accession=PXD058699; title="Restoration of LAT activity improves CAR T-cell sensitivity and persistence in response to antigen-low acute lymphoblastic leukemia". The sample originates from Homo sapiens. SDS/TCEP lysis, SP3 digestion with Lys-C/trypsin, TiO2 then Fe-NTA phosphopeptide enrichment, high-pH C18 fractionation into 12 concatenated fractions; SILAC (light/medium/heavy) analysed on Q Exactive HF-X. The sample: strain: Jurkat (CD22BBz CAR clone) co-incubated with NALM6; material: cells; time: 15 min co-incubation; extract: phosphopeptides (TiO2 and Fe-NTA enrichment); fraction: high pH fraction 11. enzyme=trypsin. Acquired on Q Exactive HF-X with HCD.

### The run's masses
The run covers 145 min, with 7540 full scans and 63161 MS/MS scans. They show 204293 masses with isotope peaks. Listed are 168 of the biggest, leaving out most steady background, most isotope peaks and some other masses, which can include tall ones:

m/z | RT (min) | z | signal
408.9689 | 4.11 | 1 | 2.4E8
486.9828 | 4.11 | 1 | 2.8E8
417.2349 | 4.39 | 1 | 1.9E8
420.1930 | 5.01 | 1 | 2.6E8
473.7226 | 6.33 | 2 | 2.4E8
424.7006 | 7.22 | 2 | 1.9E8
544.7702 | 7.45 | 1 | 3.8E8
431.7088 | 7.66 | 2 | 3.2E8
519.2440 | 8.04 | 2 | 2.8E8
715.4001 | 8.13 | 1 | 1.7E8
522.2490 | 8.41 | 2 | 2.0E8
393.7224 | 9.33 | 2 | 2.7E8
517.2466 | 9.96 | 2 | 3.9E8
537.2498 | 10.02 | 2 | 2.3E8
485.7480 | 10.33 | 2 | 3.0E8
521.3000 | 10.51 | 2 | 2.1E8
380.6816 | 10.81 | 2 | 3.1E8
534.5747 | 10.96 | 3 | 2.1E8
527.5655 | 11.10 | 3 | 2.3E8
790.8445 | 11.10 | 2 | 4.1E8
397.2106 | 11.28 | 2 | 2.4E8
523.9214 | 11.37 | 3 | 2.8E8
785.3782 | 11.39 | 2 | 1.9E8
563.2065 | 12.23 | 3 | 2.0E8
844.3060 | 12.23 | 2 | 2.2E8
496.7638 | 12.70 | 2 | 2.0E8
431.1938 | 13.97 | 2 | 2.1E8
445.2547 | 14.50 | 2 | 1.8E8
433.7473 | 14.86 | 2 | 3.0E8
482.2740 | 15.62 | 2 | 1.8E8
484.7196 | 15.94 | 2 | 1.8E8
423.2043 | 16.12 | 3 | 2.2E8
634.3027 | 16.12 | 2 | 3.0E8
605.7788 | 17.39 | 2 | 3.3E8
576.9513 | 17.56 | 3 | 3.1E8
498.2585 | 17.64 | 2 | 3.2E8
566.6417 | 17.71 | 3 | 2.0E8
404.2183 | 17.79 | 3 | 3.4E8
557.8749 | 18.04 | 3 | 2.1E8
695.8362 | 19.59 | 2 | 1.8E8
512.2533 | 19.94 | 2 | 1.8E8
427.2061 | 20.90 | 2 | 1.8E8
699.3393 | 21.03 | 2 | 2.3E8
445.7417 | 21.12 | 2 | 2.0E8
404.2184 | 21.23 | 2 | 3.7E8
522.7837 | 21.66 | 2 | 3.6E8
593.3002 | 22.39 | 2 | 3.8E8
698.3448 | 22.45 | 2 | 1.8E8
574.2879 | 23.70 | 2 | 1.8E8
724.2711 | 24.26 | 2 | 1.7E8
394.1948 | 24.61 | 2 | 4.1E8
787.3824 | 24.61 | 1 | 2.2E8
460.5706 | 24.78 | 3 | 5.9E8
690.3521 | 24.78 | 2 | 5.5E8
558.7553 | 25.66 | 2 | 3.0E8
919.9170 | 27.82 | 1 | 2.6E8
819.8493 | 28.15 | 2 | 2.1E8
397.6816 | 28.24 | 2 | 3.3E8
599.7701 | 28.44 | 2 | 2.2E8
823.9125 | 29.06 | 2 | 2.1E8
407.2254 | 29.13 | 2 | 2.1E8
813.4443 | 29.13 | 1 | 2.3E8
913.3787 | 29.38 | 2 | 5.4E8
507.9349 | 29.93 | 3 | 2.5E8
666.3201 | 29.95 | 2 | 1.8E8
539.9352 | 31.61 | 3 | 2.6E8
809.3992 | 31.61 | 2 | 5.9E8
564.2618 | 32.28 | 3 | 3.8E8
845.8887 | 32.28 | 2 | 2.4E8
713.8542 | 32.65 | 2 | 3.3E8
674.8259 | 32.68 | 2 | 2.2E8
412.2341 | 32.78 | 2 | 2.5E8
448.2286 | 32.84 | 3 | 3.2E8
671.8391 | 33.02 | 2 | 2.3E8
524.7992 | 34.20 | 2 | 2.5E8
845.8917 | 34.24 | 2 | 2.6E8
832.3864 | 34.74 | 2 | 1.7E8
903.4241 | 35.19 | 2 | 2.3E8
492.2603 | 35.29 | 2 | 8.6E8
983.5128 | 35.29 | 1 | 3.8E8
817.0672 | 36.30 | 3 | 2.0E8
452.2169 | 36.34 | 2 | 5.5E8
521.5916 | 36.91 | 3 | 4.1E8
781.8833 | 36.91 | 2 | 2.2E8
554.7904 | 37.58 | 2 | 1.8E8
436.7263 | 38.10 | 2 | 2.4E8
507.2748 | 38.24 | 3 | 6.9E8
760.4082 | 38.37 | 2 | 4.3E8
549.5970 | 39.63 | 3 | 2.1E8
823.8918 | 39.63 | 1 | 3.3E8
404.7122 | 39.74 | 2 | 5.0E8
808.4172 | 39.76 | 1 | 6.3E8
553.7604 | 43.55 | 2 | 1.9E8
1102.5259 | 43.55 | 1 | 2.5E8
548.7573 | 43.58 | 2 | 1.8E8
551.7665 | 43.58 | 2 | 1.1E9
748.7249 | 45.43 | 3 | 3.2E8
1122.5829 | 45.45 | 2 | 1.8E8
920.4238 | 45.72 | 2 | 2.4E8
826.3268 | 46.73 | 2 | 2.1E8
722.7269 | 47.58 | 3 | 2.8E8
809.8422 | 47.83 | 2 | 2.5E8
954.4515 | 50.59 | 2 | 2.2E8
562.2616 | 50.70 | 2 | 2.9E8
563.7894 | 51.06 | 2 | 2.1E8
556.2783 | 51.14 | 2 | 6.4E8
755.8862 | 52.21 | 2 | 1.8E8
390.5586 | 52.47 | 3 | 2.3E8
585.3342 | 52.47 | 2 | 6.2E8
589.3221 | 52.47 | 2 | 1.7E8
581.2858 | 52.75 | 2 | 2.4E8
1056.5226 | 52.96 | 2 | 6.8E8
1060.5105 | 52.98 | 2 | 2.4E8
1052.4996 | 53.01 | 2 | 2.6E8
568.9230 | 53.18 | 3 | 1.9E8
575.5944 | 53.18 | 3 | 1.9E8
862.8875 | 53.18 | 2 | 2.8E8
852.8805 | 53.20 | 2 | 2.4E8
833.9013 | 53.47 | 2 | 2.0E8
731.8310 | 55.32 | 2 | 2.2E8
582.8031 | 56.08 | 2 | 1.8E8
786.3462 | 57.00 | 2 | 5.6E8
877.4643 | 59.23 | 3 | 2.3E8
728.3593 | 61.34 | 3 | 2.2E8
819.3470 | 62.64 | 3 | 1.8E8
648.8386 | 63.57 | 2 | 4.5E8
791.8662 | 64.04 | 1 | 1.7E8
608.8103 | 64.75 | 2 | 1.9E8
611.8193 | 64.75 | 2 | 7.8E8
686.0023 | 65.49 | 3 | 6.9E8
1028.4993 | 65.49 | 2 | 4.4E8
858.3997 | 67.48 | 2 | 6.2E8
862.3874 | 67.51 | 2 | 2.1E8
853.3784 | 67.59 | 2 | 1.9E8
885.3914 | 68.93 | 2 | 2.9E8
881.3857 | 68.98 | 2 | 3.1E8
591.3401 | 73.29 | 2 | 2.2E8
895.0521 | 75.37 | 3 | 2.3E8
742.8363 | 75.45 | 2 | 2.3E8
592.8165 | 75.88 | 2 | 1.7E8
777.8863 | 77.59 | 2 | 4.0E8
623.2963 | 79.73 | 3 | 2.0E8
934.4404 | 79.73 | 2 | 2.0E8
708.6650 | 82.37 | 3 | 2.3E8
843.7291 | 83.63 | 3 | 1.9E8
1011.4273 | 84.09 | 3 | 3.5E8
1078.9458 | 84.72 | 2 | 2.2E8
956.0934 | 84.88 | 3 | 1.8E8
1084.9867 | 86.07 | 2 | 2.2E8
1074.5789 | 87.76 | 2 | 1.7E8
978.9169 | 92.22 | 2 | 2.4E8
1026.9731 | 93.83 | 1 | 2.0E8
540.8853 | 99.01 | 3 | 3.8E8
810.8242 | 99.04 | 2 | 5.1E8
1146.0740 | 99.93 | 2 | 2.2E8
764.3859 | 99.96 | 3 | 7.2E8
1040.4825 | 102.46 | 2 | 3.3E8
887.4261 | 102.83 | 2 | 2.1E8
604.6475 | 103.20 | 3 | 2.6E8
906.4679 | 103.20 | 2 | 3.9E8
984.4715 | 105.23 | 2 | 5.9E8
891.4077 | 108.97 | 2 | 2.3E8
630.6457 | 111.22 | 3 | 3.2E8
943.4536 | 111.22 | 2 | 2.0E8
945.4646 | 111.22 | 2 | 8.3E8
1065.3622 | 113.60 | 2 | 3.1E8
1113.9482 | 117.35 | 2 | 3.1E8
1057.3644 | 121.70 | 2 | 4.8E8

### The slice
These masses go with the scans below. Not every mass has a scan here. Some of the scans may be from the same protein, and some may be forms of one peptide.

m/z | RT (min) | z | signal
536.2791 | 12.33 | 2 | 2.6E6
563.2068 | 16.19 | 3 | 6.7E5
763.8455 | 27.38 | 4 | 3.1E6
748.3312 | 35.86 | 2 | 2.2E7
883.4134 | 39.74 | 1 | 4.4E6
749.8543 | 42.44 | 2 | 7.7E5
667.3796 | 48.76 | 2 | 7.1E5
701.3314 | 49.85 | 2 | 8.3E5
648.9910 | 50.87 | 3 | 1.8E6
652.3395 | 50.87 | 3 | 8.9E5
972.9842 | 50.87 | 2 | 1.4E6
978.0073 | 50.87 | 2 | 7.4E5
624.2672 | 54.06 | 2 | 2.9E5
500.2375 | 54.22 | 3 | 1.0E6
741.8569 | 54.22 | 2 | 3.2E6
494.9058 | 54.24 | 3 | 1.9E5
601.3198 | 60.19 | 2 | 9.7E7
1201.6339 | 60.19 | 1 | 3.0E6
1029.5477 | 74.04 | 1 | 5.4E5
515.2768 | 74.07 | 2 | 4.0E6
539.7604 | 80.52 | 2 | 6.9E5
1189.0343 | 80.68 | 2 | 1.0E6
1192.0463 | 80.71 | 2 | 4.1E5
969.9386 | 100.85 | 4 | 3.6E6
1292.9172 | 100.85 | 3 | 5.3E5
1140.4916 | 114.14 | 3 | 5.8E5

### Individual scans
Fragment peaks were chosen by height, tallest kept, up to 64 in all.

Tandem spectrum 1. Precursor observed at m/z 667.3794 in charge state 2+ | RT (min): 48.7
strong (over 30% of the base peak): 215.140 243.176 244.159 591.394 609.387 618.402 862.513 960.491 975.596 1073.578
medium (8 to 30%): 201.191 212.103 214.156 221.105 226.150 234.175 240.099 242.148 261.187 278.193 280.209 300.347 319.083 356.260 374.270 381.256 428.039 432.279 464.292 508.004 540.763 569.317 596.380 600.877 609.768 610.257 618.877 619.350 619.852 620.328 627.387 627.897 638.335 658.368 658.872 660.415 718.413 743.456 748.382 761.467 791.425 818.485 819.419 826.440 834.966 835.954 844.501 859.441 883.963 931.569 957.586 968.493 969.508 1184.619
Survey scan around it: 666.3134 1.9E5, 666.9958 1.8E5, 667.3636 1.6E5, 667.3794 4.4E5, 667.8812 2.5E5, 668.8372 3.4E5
Interpreted peaks: y2 280.209 | y3 381.256 | y5 591.394 | y7 859.441 | y8 960.491 | y9 1073.578 | b2 261.187 | b3 374.270 | y6-H3PO4 660.415 | y7-H3PO4 761.467 | y8-H3PO4 862.513 | y9-H3PO4 975.596 | b2-H2O 243.176 | b2-NH3 244.159 | b3-H2O 356.260 | precursor-H2O++ 658.368 | precursor-NH3++ 658.872 | internal IT 215.140
Best candidate: K[+4.0251]QITTS[+79.9663]PITVR[+6.0201] (confidence 0.98)

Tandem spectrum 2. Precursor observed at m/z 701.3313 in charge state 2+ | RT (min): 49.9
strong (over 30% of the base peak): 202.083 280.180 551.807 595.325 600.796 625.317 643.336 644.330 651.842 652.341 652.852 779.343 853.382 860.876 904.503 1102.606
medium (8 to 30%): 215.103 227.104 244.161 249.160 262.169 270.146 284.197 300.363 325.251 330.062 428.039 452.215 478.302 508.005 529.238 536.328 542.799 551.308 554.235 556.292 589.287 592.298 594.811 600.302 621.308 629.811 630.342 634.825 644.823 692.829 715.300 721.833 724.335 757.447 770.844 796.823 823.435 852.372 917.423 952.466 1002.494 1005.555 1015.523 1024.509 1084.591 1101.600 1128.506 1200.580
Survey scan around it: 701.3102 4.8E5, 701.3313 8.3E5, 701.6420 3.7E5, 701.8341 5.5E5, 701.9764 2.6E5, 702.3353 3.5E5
Interpreted peaks: y2 280.180 | y4 556.292 | y7 1002.494 | y9 1200.580 | y9++ 600.796 | b2 202.083 | y2-H2O 262.169 | y5-H3PO4 625.317 | y6-H3PO4 757.447 | y7-H3PO4 904.503 | y8-H3PO4 1005.555 | y9-H3PO4 1102.606 | y9-H3PO4++ 551.807 | y10-H3PO4++ 595.325 | b5-H2O 529.238 | b9-H3PO4 1024.509 | precursor-H3PO4++ 652.341 | precursor-NH3++ 692.829
Best candidate: NSPTFK[+4.0251]S[+79.9663]FEEK[+4.0251] (confidence 0.99)

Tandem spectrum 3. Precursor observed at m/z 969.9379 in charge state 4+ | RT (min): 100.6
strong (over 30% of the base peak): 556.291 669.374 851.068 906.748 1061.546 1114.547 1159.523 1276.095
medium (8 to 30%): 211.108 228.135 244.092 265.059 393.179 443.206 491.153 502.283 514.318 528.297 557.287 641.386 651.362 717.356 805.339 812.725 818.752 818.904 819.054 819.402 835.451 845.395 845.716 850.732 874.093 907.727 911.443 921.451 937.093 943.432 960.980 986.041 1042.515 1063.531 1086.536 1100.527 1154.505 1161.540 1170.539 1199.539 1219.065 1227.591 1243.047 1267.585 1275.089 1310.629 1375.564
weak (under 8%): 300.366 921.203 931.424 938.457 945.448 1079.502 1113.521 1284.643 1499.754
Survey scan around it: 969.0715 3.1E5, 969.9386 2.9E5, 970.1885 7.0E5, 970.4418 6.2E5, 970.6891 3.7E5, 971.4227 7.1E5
Interpreted peaks: y4 514.318 | y10 1114.547 | y12 1284.643 | y14 1499.754 | y15++ 818.904 | y17++ 911.443 | y18++ 960.980 | y19++ 1042.515 | y23++ 1227.591 | y25+++ 906.748 | b4 443.206 | b5 556.291 | b6 669.374 | b10 1159.523 | y22-NH3++ 1170.539 | y23-NH3++ 1219.065 | y25-H3PO4++ 1310.629 | b6-H2O 651.362 | b8-H3PO4 835.451 | b10-H3PO4 1061.546 | a5 528.297 | precursor-H3PO4++++ 945.448 | internal GLG 228.135 | internal PS[+79.9663] 265.059 | internal PS[+79.9663]PE 491.153 | y15++ isotope 819.402
Best candidate: SFAHLLPS[+79.9663]PEPS[+79.9663]PEGSYVGQHSQGLGGHYADSYLK[+4.0251] (confidence 0.80); else SFAHLLPS[+79.9663]PEPSPEGS[+79.9663]YVGQHSQGLGGHYADSYLK[+4.0251] (confidence 0.05)
Too few site-determining ions to place the modification firmly.

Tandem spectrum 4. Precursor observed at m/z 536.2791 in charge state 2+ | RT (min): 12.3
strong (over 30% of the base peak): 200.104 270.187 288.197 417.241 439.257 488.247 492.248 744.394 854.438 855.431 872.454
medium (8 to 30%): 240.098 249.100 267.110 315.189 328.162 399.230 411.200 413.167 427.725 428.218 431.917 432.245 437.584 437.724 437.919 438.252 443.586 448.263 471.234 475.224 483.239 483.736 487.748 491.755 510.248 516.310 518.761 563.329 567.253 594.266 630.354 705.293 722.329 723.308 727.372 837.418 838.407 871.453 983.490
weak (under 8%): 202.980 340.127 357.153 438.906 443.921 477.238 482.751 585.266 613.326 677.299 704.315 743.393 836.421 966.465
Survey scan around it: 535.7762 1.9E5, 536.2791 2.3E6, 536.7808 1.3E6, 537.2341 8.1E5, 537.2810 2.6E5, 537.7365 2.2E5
Interpreted peaks: y2 288.197 | y3 417.241 | y4 516.310 | y5 630.354 | y6 744.394 | y7 872.454 | b2 200.104 | b3 328.162 | y2-H2O 270.187 | y3-H2O 399.230 | y5-NH3 613.326 | y6-NH3 727.372 | y7-H2O 854.438 | y7-NH3 855.431 | y7-H2O++ 427.725 | y7-NH3++ 428.218 | y8-NH3 983.490 | y8-H2O++ 491.755 | y8-NH3++ 492.248 | internal EH-H2O 249.100 | internal EH 267.110 | internal QNN 357.153
Best candidate: AQQNNVEHK[+4.0251] (confidence 0.99)

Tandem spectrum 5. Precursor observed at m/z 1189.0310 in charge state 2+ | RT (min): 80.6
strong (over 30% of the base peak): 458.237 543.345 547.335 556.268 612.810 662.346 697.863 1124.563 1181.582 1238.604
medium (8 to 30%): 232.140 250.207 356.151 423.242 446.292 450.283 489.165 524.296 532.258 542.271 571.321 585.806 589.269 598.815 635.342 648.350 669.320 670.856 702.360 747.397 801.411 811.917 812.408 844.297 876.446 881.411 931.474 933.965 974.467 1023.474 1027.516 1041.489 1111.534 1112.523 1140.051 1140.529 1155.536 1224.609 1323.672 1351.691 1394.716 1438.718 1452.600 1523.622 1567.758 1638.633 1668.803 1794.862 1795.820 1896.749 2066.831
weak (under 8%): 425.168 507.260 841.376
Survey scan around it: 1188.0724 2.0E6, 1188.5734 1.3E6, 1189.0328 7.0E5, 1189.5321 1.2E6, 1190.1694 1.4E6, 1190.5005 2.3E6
Interpreted peaks: y2 232.140 | y4 458.237 | y5 571.321 | y7 801.411 | y9 1027.516 | y10 1124.563 | y11 1181.582 | y12 1238.604 | y13 1351.691 | y14 1438.718 | y15 1567.758 | y16 1668.803 | y18-H3PO4 1794.862 | b10-H3PO4 841.376 | b12-H3PO4 1041.489 | b14-H3PO4 1155.536 | precursor-H3PO4++ 1140.051
Best candidate: LGADGAGS[+79.9663]TESLGGPPETELPEGR (confidence 0.90); else LGADGAGST[+79.9663]ESLGGPPETELPEGR (confidence 0.10)
Too few site-determining ions to place the modification firmly.

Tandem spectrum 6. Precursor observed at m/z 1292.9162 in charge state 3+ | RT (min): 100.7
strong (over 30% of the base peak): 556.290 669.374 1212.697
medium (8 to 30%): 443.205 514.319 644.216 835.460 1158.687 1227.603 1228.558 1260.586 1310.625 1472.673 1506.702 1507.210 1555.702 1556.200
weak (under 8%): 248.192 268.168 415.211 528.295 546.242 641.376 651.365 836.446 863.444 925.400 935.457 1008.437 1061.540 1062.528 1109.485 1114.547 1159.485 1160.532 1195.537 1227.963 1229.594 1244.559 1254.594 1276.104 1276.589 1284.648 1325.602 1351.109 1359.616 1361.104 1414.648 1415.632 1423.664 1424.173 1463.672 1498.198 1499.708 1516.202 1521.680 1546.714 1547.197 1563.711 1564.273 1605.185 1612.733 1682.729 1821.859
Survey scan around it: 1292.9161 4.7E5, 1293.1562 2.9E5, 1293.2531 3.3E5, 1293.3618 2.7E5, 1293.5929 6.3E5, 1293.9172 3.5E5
Interpreted peaks: y4 514.319 | y7 863.444 | y10 1114.547 | y12 1284.648 | y17 1821.859 | y23++ 1227.603 | y25++ 1359.616 | y27++ 1472.673 | b4 443.205 | b5 556.290 | b6 669.374 | y25-H3PO4++ 1310.625 | y25-NH3++ 1351.109 | y26-NH3++ 1415.632 | y27-H3PO4++ 1423.664 | y27-H2O++ 1463.672 | y29-H3PO4++ 1555.702 | b6-H2O 651.365 | b8-H3PO4 835.460 | b10-H3PO4 1061.540 | b12-H3PO4 1325.602 | b24-H3PO4++ 1276.589 | a4 415.211 | a5 528.295 | a6 641.376 | y27-H3PO4++ isotope 1424.173 | y29-H3PO4++ isotope 1556.200
Best candidate: SFAHLLPS[+79.9663]PEPS[+79.9663]PEGSYVGQHSQGLGGHYADSYLK[+4.0251] (confidence 0.85)

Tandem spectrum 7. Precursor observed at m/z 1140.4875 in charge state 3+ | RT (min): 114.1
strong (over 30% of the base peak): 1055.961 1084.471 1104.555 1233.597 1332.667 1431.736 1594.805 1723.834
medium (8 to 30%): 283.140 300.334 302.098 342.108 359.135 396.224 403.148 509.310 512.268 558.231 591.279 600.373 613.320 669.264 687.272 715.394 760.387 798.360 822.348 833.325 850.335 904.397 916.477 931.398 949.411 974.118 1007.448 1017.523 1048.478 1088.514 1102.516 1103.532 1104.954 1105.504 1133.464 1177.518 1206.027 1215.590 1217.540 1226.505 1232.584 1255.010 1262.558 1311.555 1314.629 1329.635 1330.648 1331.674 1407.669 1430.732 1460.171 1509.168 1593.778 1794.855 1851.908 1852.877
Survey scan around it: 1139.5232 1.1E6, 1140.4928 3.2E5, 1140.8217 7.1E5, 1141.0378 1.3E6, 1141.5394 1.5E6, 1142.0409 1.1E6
Interpreted peaks: y5 600.373 | y6 715.394 | y9 1088.514 | y10 1217.540 | y18++ 1104.954 | y19++ 1133.464 | y20++ 1226.505 | y21++ 1255.010 | y22++ 1311.555 | y26++ 1509.168 | b3 302.098 | b4 403.148 | b8 798.360 | y17-H3PO4++ 1007.448 | y18-H3PO4++ 1055.961 | y19-H3PO4++ 1084.471 | y20-H3PO4++ 1177.518 | y21-H3PO4++ 1206.027 | y22-H3PO4++ 1262.558 | y26-H3PO4++ 1460.171 | internal PGQ 283.140 | internal PGQI 396.224 | internal PGQIL 509.310
Best candidate: DGETPGQILGWGPPWDS[+79.9663]AEEEEEDDASK[+4.0251]ER[+6.0201] (confidence 0.90)

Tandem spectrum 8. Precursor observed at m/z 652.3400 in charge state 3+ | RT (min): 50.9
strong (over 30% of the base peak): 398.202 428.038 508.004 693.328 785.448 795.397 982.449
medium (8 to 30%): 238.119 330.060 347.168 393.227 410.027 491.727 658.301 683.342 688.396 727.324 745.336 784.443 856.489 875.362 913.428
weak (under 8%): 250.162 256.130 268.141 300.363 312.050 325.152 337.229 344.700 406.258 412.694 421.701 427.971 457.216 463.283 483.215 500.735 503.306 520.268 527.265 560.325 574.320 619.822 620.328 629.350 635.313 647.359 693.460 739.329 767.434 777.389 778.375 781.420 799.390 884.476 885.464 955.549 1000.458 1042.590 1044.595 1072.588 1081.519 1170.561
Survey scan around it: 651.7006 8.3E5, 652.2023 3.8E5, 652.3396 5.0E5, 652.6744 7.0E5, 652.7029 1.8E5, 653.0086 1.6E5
Interpreted peaks: y4 406.258 | y5 463.283 | y7 688.396 | y7++ 344.700 | y8 785.448 | y8++ 393.227 | y9 856.489 | y10 955.549 | y11 1042.590 | b2 250.162 | b5 658.301 | b6 745.336 | b7++ 421.701 | b8 913.428 | b8++ 457.216 | b9 1000.458 | b9++ 500.735 | b11 1170.561 | y6-NH3 574.320 | y8-H2O 767.434 | b5-H3PO4 560.325 | b6-H3PO4 647.359 | b6-H2O 727.324 | b7-H2O++ 412.694 | b9-H2O 982.449 | b9-H2O++ 491.727 | b10-H2O 1081.519 | b11-H3PO4 1072.588 | internal SPA-H2O 238.119 | internal SPA 256.130
Best candidate: R[+6.0201]SS[+79.9663]LQSPASVAPPQGPGTK[+4.0251] (confidence 0.85); else R[+6.0201]S[+79.9663]SLQSPASVAPPQGPGTK[+4.0251] (confidence 0.10)
Too few site-determining ions to place the modification firmly.

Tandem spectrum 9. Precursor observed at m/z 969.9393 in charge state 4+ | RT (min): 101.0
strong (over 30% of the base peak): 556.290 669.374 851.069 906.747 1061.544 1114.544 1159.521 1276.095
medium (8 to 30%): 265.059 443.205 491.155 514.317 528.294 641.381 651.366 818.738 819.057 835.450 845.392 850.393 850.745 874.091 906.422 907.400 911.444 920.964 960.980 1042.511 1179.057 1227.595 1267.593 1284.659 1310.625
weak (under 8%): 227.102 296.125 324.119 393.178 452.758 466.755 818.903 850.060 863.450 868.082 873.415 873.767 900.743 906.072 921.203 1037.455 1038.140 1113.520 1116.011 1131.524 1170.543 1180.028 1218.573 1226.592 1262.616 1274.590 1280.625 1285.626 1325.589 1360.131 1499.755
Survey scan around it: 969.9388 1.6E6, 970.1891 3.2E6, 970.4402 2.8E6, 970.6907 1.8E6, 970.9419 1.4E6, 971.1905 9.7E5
The same neutral mass as scan 6, at another charge and at about the same time. Shared peaks include that scan's b4, b5, b6, y4, y7, y10, y12 and y23++.
Interpreted peaks: y4 514.317 | y7 863.450 | y10 1114.544 | y12 1284.659 | y14 1499.755 | y15++ 818.903 | y17++ 911.444 | y18++ 960.980 | y19++ 1042.511 | y22++ 1179.057 | y23++ 1227.595 | y23+++ 818.738 | y25+++ 906.747 | b4 443.205 | b5 556.290 | b6 669.374 | b10 1159.521 | y22-NH3++ 1170.543 | y23-H2O++ 1218.573 | y25-H3PO4++ 1310.625 | b6-H2O 651.366 | b8-H3PO4 835.450 | b9-H3PO4++ 466.755 | b10-H3PO4 1061.544 | b12-H3PO4 1325.589 | a5 528.294 | a6 641.381 | a10 1131.524 | internal PE 227.102 | internal PS[+79.9663] 265.059 | internal PS[+79.9663]PE 491.155
Best candidate: SFAHLLPS[+79.9663]PEPS[+79.9663]PEGSYVGQHSQGLGGHYADSYLK[+4.0251] (confidence 0.98)

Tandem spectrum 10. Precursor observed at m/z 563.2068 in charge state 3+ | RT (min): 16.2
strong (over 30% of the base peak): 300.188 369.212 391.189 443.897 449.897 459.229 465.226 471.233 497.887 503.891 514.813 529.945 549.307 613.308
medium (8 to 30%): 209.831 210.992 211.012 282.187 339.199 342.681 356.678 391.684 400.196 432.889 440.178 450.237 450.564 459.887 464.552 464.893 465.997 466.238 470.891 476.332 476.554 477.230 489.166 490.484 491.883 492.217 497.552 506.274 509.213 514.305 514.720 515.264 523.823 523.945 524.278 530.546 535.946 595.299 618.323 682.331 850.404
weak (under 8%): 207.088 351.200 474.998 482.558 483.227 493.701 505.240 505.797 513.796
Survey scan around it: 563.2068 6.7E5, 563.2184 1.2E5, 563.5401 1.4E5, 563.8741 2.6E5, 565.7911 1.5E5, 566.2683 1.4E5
Interpreted peaks: no ion series assigned
Best candidate: no confident match

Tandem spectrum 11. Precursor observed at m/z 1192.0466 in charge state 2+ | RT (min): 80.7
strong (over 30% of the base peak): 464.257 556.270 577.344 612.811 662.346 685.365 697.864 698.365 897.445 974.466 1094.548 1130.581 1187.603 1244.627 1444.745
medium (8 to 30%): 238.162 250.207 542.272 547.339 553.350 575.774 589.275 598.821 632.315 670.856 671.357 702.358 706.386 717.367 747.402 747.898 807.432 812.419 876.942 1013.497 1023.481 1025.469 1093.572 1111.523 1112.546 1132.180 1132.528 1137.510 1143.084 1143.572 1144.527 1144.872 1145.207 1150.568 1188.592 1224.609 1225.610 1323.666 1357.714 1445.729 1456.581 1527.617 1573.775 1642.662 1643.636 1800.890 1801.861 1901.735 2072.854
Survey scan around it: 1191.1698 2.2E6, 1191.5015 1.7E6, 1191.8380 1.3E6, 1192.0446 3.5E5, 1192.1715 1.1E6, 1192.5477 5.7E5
Relative to scan 5, this peptide measures about 6.03 Da heavier. Shifted by that mass: scan 5's y4 to 464.257, y5 to 577.344, y7 to 807.432, y10 to 1130.581, y11 to 1187.603.
Interpreted peaks: y2 238.162 | y4 464.257 | y5 577.344 | y6 706.386 | y7 807.432 | y10 1130.581 | y11 1187.603 | y12 1244.627 | y13 1357.714 | y14 1444.745 | y15 1573.775 | y18-H3PO4 1800.890
Best candidate: LGADGAGS[+79.9663]TESLGGPPETELPEGR[+6.0201] (confidence 0.60); else LGADGAGST[+79.9663]ESLGGPPETELPEGR[+6.0201] (confidence 0.35)
Too few site-determining ions to place the modification firmly.

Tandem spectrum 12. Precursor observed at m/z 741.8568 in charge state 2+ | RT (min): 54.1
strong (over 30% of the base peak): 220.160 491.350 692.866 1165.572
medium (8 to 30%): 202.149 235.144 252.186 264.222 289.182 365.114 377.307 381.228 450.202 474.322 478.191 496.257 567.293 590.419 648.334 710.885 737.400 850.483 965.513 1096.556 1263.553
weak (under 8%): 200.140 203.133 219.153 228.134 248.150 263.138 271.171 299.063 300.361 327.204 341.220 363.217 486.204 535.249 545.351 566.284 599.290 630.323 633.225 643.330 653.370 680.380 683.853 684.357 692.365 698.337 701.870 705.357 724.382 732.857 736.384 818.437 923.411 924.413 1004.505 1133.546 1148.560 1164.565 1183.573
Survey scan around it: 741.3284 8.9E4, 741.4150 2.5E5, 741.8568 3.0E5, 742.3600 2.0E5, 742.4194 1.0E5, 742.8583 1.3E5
Interpreted peaks: y2 252.186 | y3 381.228 | y4 496.257 | y5 567.293 | y6 680.380 | y7 737.400 | y8 850.483 | y9 965.513 | y10 1096.556 | y11 1263.553 | y12++ 698.337 | b2 220.160 | b5 633.225 | y3-H2O 363.217 | y11-H3PO4 1165.572 | b2-H2O 202.149 | b2-NH3 203.133 | b3-H3PO4 289.182 | b5-H3PO4 535.249 | b6-H3PO4 648.334 | b7-H3PO4 705.357 | b8-H3PO4 818.437 | b8-NH3++ 450.202 | b10-H3PO4 1004.505 | b11-H3PO4 1133.546 | precursor-H3PO4++ 692.866 | precursor-H2O++ 732.857
Best candidate: SK[+4.0251]S[+79.9663]MDLGIADETK[+4.0251] (confidence 0.99)

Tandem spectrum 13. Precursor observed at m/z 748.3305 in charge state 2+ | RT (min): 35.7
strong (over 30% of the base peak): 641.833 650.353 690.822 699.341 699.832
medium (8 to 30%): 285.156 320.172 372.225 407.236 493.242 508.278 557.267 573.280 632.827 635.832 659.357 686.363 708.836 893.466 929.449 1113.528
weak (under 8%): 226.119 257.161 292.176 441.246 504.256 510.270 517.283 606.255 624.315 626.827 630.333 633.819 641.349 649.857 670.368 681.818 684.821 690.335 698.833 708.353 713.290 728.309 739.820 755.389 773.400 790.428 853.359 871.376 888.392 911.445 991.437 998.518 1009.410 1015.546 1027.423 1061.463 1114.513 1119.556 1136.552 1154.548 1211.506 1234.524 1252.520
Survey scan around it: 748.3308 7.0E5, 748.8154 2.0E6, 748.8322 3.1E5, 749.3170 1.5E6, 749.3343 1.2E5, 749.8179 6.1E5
Interpreted peaks: y3 407.236 | y6 728.309 | y10 1211.506 | y10++ 606.255 | b3 285.156 | y2-H2O 292.176 | y6-H3PO4 630.333 | y10-H3PO4 1113.528 | y10-H3PO4++ 557.267 | b7-H3PO4 670.368 | a3 257.161 | precursor-H3PO4++ 699.341 | precursor-NH3++ 739.820
Best candidate: NGLPGS[+79.9663]R[+6.0201]PGS[+79.9663]PER[+6.0201] (confidence 0.60)

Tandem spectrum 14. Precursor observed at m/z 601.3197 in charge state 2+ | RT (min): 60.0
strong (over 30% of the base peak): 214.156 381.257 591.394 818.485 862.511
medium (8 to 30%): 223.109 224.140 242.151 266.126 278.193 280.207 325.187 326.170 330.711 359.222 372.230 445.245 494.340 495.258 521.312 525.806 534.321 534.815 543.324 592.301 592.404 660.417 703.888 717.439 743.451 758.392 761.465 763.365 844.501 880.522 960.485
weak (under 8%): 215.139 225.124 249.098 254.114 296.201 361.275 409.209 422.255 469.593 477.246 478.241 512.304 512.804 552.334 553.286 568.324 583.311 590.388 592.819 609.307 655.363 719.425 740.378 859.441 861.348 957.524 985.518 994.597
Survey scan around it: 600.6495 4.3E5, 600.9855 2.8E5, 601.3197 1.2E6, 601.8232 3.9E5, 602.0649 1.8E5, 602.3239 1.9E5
Against scan 1, this peptide measures about 132.12 Da lighter. The peaks in common include scan 1's y2, y3, y5, y7 and y8. Shifted by that mass: scan 1's b3 to 242.151 (b2 here).
Interpreted peaks: y2 280.207 | y3 381.257 | y4 494.340 | y5 591.394 | y5++ 296.201 | y6 758.392 | y7 859.441 | y8 960.485 | b2 242.151 | y6-H3PO4 660.417 | y6-H2O 740.378 | y6-H3PO4++ 330.711 | y7-H3PO4 761.465 | y8-H3PO4 862.511 | b2-H2O 224.140 | b2-NH3 225.124 | b3-H2O 325.187 | b3-NH3 326.170 | a2 214.156 | precursor-H3PO4++ 552.334 | internal IT 215.139
Best candidate: QITTS[+79.9663]PITVR[+6.0201] (confidence 0.99)

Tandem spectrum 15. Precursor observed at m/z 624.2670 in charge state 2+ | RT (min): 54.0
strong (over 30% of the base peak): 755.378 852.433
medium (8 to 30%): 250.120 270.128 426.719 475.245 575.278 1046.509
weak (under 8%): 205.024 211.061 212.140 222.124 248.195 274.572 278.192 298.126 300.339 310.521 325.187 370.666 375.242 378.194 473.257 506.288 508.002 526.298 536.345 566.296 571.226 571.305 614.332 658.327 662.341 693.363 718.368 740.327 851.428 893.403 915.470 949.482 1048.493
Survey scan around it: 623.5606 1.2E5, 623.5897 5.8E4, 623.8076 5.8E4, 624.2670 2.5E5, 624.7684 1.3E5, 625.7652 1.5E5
Interpreted peaks: y6 658.327 | y7 755.378 | y7++ 378.194 | y8 852.433 | y8++ 426.719 | y9 949.482 | y9++ 475.245 | b3-H3PO4 298.126 | precursor-H3PO4++ 575.278
Best candidate: MS[+79.9663]PPPSGFGER[+6.0201] (confidence 0.75)

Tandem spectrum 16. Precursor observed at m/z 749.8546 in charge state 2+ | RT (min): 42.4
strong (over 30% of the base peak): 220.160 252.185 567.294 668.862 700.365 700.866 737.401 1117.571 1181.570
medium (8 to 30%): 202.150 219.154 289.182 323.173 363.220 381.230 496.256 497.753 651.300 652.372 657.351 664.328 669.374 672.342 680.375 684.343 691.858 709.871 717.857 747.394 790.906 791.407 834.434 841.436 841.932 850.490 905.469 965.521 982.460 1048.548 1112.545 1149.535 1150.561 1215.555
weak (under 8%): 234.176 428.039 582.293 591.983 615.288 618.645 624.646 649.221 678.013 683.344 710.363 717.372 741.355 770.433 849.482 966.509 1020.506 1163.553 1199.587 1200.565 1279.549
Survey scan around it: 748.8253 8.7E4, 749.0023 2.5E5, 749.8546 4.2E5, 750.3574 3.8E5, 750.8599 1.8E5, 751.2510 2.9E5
Against scan 12, the neutral mass is about 16.00 Da heavier. The peaks in common include scan 12's y2, y3, y4, y5, y6, y7, y8 and y9. Shifted by that mass: scan 12's b5 to 649.221, y10 to 1112.545, y11 to 1279.549.
Interpreted peaks: y2 252.185 | y3 381.230 | y4 496.256 | y5 567.294 | y6 680.375 | y7 737.401 | y8 850.490 | y9 965.521 | y10 1112.545 | y11 1279.549 | b2 220.160 | b5 649.221 | y2-H2O 234.176 | y3-H2O 363.220 | y10-CH4SO 1048.548 | y11-H3PO4 1181.570 | y11-CH4SO 1215.555 | y12-H3PO4++ 657.351 | b2-H2O 202.150 | b3-H3PO4 289.182 | b6-H3PO4 664.328 | b8-H3PO4 834.434 | b9-H3PO4 905.469 | b10-H3PO4 1020.506 | b11-H3PO4 1149.535 | precursor-H3PO4++ 700.866 | precursor-CH4SO++ 717.857
Best candidate: SK[+4.0251]S[+79.9663]M[+15.9949]DLGIADETK[+4.0251] (confidence 0.98)

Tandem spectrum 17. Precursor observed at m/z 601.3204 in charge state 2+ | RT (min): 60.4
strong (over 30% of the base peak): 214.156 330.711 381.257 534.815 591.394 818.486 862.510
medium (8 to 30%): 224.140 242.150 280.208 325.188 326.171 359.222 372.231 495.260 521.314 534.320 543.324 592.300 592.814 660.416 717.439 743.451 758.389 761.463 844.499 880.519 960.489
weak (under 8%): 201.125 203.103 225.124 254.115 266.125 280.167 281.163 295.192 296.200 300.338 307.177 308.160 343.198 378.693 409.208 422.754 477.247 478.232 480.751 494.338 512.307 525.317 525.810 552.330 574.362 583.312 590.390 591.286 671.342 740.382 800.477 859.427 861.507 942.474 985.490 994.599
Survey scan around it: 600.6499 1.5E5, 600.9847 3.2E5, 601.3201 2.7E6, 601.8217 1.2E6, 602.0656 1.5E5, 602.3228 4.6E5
The same precursor as scan 14 and at about the same time. The peaks in common include scan 14's y2, y3, y4, y5, y5++, y6, y7 and y8.
Interpreted peaks: y2 280.208 | y3 381.257 | y4 494.338 | y5 591.394 | y5++ 296.200 | y6 758.389 | y7 859.427 | y8 960.489 | y8++ 480.751 | b2 242.150 | b3 343.198 | y5-NH3 574.362 | y6-H3PO4 660.416 | y6-H2O 740.382 | y6-H3PO4++ 330.711 | y7-H3PO4 761.463 | y8-H3PO4 862.510 | y8-H2O 942.474 | b2-H2O 224.140 | b2-NH3 225.124 | b3-H2O 325.188 | b3-NH3 326.171 | a2 214.156 | precursor-H3PO4++ 552.330 | precursor-NH3++ 592.814 | internal TV 201.125 | internal TT 203.103
Best candidate: QITTS[+79.9663]PITVR[+6.0201] (confidence 0.99)

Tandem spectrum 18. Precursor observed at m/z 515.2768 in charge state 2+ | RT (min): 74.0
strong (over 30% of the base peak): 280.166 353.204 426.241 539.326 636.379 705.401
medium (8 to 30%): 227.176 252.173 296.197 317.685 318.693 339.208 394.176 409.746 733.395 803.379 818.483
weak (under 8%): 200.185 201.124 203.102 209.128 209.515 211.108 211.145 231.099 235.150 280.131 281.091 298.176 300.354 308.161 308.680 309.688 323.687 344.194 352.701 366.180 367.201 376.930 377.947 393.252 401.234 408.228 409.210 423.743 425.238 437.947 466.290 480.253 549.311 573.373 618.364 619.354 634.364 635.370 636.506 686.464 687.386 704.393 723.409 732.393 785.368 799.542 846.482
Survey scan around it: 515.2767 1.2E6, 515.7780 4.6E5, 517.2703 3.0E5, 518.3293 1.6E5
Interpreted peaks: y3 339.208 | y4 426.241 | y5 539.326 | y6 636.379 | y6++ 318.693 | y7 803.379 | b2 227.176 | b3 394.176 | y2-NH3 235.150 | y4-H2O 408.228 | y4-NH3 409.210 | y6-H2O 618.364 | y6-NH3 619.354 | y6-H2O++ 309.688 | y7-H3PO4 705.401 | y7-H2O 785.368 | y7-H3PO4++ 353.204 | y8-H3PO4 818.483 | y8-H3PO4++ 409.746 | b3-H3PO4 296.197 | b4-H3PO4 393.252 | a3 366.180 | precursor-H3PO4++ 466.290 | internal LS 201.124 | internal PL 211.145 | internal PLS-H2O 280.166 | internal LS[+79.9663] 281.091 | internal PLS 298.176
Best candidate: LLS[+79.9663]PLSSAR[+6.0201] (confidence 0.99)

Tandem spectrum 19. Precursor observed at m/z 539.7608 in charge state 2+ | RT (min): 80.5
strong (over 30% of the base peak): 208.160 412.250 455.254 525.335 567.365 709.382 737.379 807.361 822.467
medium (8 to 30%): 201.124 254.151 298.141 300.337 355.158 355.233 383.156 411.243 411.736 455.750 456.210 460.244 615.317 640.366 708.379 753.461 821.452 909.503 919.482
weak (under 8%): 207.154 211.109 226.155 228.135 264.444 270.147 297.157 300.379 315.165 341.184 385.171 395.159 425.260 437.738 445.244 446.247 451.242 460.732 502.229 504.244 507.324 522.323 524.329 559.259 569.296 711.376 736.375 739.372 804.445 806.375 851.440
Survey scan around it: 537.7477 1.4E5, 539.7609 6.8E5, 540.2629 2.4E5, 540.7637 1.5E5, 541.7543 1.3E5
Interpreted peaks: y2 208.160 | y3 355.233 | y4 412.250 | y5 525.335 | y6 640.366 | y7 807.361 | y8++ 460.732 | y9++ 504.244 | y7-H3PO4 709.382 | y8-H3PO4 822.467 | y8-H3PO4++ 411.736 | y9-H3PO4 909.503 | y9-H3PO4++ 455.254 | b3-H2O 254.151 | b4-H3PO4 341.184 | b5-H3PO4 456.210 | b6-H3PO4 569.296 | internal SL 201.124
Best candidate: ASLS[+79.9663]DIGFGK[+4.0251] (confidence 0.99)

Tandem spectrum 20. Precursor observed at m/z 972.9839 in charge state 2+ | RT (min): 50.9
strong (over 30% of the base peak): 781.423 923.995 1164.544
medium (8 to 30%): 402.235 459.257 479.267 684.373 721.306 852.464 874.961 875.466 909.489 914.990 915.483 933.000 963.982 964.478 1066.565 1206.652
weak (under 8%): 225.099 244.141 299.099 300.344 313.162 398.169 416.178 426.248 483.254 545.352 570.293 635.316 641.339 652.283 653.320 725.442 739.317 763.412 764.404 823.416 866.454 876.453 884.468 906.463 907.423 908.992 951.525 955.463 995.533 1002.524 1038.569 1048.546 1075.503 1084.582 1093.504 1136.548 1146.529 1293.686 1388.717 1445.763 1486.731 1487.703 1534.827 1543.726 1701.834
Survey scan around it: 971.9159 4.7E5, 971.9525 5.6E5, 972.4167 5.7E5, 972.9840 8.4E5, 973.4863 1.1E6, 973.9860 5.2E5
Interpreted peaks: y4 402.235 | y5 459.257 | y7 684.373 | y8 781.423 | y9 852.464 | y10 951.525 | y11 1038.569 | y13 1206.652 | y14 1293.686 | y16 1534.827 | y17 1701.834 | b2 244.141 | b5 652.283 | b6 739.317 | b10 1093.504 | b11 1164.544 | b15 1543.726 | y6-NH3 570.293 | y8-H2O 763.412 | y8-NH3 764.404 | b3-H3PO4 313.162 | b4-H3PO4 426.248 | b6-H3PO4 641.339 | b6-H2O 721.306 | b10-H3PO4 995.533 | b10-H2O 1075.503 | b11-H3PO4 1066.565 | b11-H2O 1146.529 | b15-H3PO4 1445.763 | a11 1136.548 | precursor-H3PO4++ 923.995 | precursor-H2O++ 963.982 | precursor-NH3++ 964.478
Best candidate: RSS[+79.9663]LQSPASVAPPQGPGTK (confidence 0.90); else RS[+79.9663]SLQSPASVAPPQGPGTK (confidence 0.10)
Too few site-determining ions to place the modification firmly.

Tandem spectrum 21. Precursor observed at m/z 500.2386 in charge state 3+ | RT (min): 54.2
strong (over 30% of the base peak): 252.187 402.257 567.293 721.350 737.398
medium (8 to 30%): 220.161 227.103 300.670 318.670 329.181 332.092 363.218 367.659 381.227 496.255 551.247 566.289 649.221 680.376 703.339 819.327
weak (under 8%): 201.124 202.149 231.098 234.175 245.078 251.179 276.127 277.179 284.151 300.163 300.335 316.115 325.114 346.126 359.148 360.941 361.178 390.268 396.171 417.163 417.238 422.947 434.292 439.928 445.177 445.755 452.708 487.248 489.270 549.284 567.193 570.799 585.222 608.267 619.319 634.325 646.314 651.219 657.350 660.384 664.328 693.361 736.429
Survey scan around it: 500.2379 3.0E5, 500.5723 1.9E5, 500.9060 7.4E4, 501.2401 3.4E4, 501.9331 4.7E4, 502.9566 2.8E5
The same neutral mass as scan 16, in a different charge state, but 12 min later. Shared peaks include that scan's b2, b5, y2, y3, y4, y5, y6 and y7.
Interpreted peaks: y2 252.187 | y3 381.227 | y4 496.255 | y5 567.293 | y5++ 284.151 | y6 680.376 | y7 737.398 | b2 220.161 | b5 649.221 | b5++ 325.114 | b7 819.327 | y2-H2O 234.175 | y3-H2O 363.218 | y5-H2O 549.284 | y12-H3PO4++ 657.350 | b2-H2O 202.149 | b5-H3PO4 551.247 | b5-CH4SO 585.222 | b5-H3PO4++ 276.127 | b6-H3PO4 664.328 | b7-H3PO4 721.350 | b7-H3PO4++ 361.178 | internal ET 231.098 | internal DE 245.078 | internal ADE 316.115 | internal DET 346.126 | internal ADET 417.163
Best candidate: SK[+4.0251]S[+79.9663]M[+15.9949]DLGIADETK[+4.0251] (confidence 0.75); else S[+79.9663]K[+4.0251]SM[+15.9949]DLGIADETK[+4.0251] (confidence 0.25)
Too few site-determining ions to place the modification firmly.

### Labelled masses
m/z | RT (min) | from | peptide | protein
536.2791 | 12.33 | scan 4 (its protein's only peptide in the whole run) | AQQNNVEHK[+4.0251] | RPS7 (rests on one peptide)
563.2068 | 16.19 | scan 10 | no label | -
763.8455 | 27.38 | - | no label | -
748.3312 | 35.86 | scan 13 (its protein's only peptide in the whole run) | NGLPGS[+79.9663]R[+6.0201]PGS[+79.9663]PER[+6.0201] (uncertain) | KAT5, if the peptide is right (rests on one peptide)
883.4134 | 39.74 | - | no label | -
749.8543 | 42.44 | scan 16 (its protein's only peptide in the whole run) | SK[+4.0251]S[+79.9663]M[+15.9949]DLGIADETK[+4.0251] | PARD3 (rests on one peptide)
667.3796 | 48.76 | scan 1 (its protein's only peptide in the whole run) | K[+4.0251]QITTS[+79.9663]PITVR[+6.0201] | LATS1 (rests on one peptide)
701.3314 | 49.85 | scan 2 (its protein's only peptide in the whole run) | NSPTFK[+4.0251]S[+79.9663]FEEK[+4.0251] | TPD52 (rests on one peptide)
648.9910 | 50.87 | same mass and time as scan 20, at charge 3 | RSS[+79.9663]LQSPASVAPPQGPGTK (site uncertain) | CCDC88B
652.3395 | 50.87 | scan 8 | R[+6.0201]SS[+79.9663]LQSPASVAPPQGPGTK[+4.0251] (site uncertain) | CCDC88B
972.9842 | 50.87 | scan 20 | RSS[+79.9663]LQSPASVAPPQGPGTK (site uncertain) | CCDC88B
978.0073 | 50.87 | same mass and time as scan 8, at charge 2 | R[+6.0201]SS[+79.9663]LQSPASVAPPQGPGTK[+4.0251] (site uncertain) | CCDC88B
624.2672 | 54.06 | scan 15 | MS[+79.9663]PPPSGFGER[+6.0201] (uncertain) | RAVER1, if the peptide is right
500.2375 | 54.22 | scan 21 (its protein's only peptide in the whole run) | SK[+4.0251]S[+79.9663]M[+15.9949]DLGIADETK[+4.0251] (site uncertain) | PARD3 (rests on one peptide)
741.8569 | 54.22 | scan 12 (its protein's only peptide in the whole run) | SK[+4.0251]S[+79.9663]MDLGIADETK[+4.0251] | PARD3 (rests on one peptide)
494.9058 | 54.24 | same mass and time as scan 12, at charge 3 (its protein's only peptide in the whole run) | SK[+4.0251]S[+79.9663]MDLGIADETK[+4.0251] | PARD3 (rests on one peptide)
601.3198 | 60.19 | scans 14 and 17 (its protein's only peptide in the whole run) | QITTS[+79.9663]PITVR[+6.0201] | LATS1 (rests on one peptide)
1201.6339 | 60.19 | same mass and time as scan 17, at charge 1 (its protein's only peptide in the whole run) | QITTS[+79.9663]PITVR[+6.0201] | LATS1 (rests on one peptide)
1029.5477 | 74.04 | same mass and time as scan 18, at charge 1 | LLS[+79.9663]PLSSAR[+6.0201] | RAVER1
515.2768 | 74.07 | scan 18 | LLS[+79.9663]PLSSAR[+6.0201] | RAVER1
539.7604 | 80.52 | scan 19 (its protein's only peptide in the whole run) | ASLS[+79.9663]DIGFGK[+4.0251] | CDK18 (rests on one peptide)
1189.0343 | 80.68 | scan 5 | LGADGAGS[+79.9663]TESLGGPPETELPEGR (site uncertain) | CCDC88B
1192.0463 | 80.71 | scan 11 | LGADGAGS[+79.9663]TESLGGPPETELPEGR[+6.0201] (site uncertain) | CCDC88B
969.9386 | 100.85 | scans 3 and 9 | SFAHLLPS[+79.9663]PEPS[+79.9663]PEGSYVGQHSQGLGGHYADSYLK[+4.0251] | RAVER1
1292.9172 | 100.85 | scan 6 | SFAHLLPS[+79.9663]PEPS[+79.9663]PEGSYVGQHSQGLGGHYADSYLK[+4.0251] | RAVER1
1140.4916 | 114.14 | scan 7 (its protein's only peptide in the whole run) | DGETPGQILGWGPPWDS[+79.9663]AEEEEEDDASK[+4.0251]ER[+6.0201] | NFKBIL1 (rests on one peptide)

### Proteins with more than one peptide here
- Scans 1, 14 and 17: 2 peptides of Serine/threonine-protein kinase LATS1 (LATS1, O95835). These scans cover residues 608-618 of its 1130 residues.
- Scans 3, 6, 9 and 18: 2 peptides of Isoform 2 of Ribonucleoprotein PTB-binding 1 (RAVER1, Q8IY67-2). These scans cover residues 565-573 and 700-734 of its 739 residues. Scan 15 may belong here too.
- Scans 5, 8, 11 and 20: 2 peptides of Coiled-coil domain-containing protein 88B (CCDC88B, A6NC98). These scans cover residues 595-613 and 1338-1361 of its 1476 residues.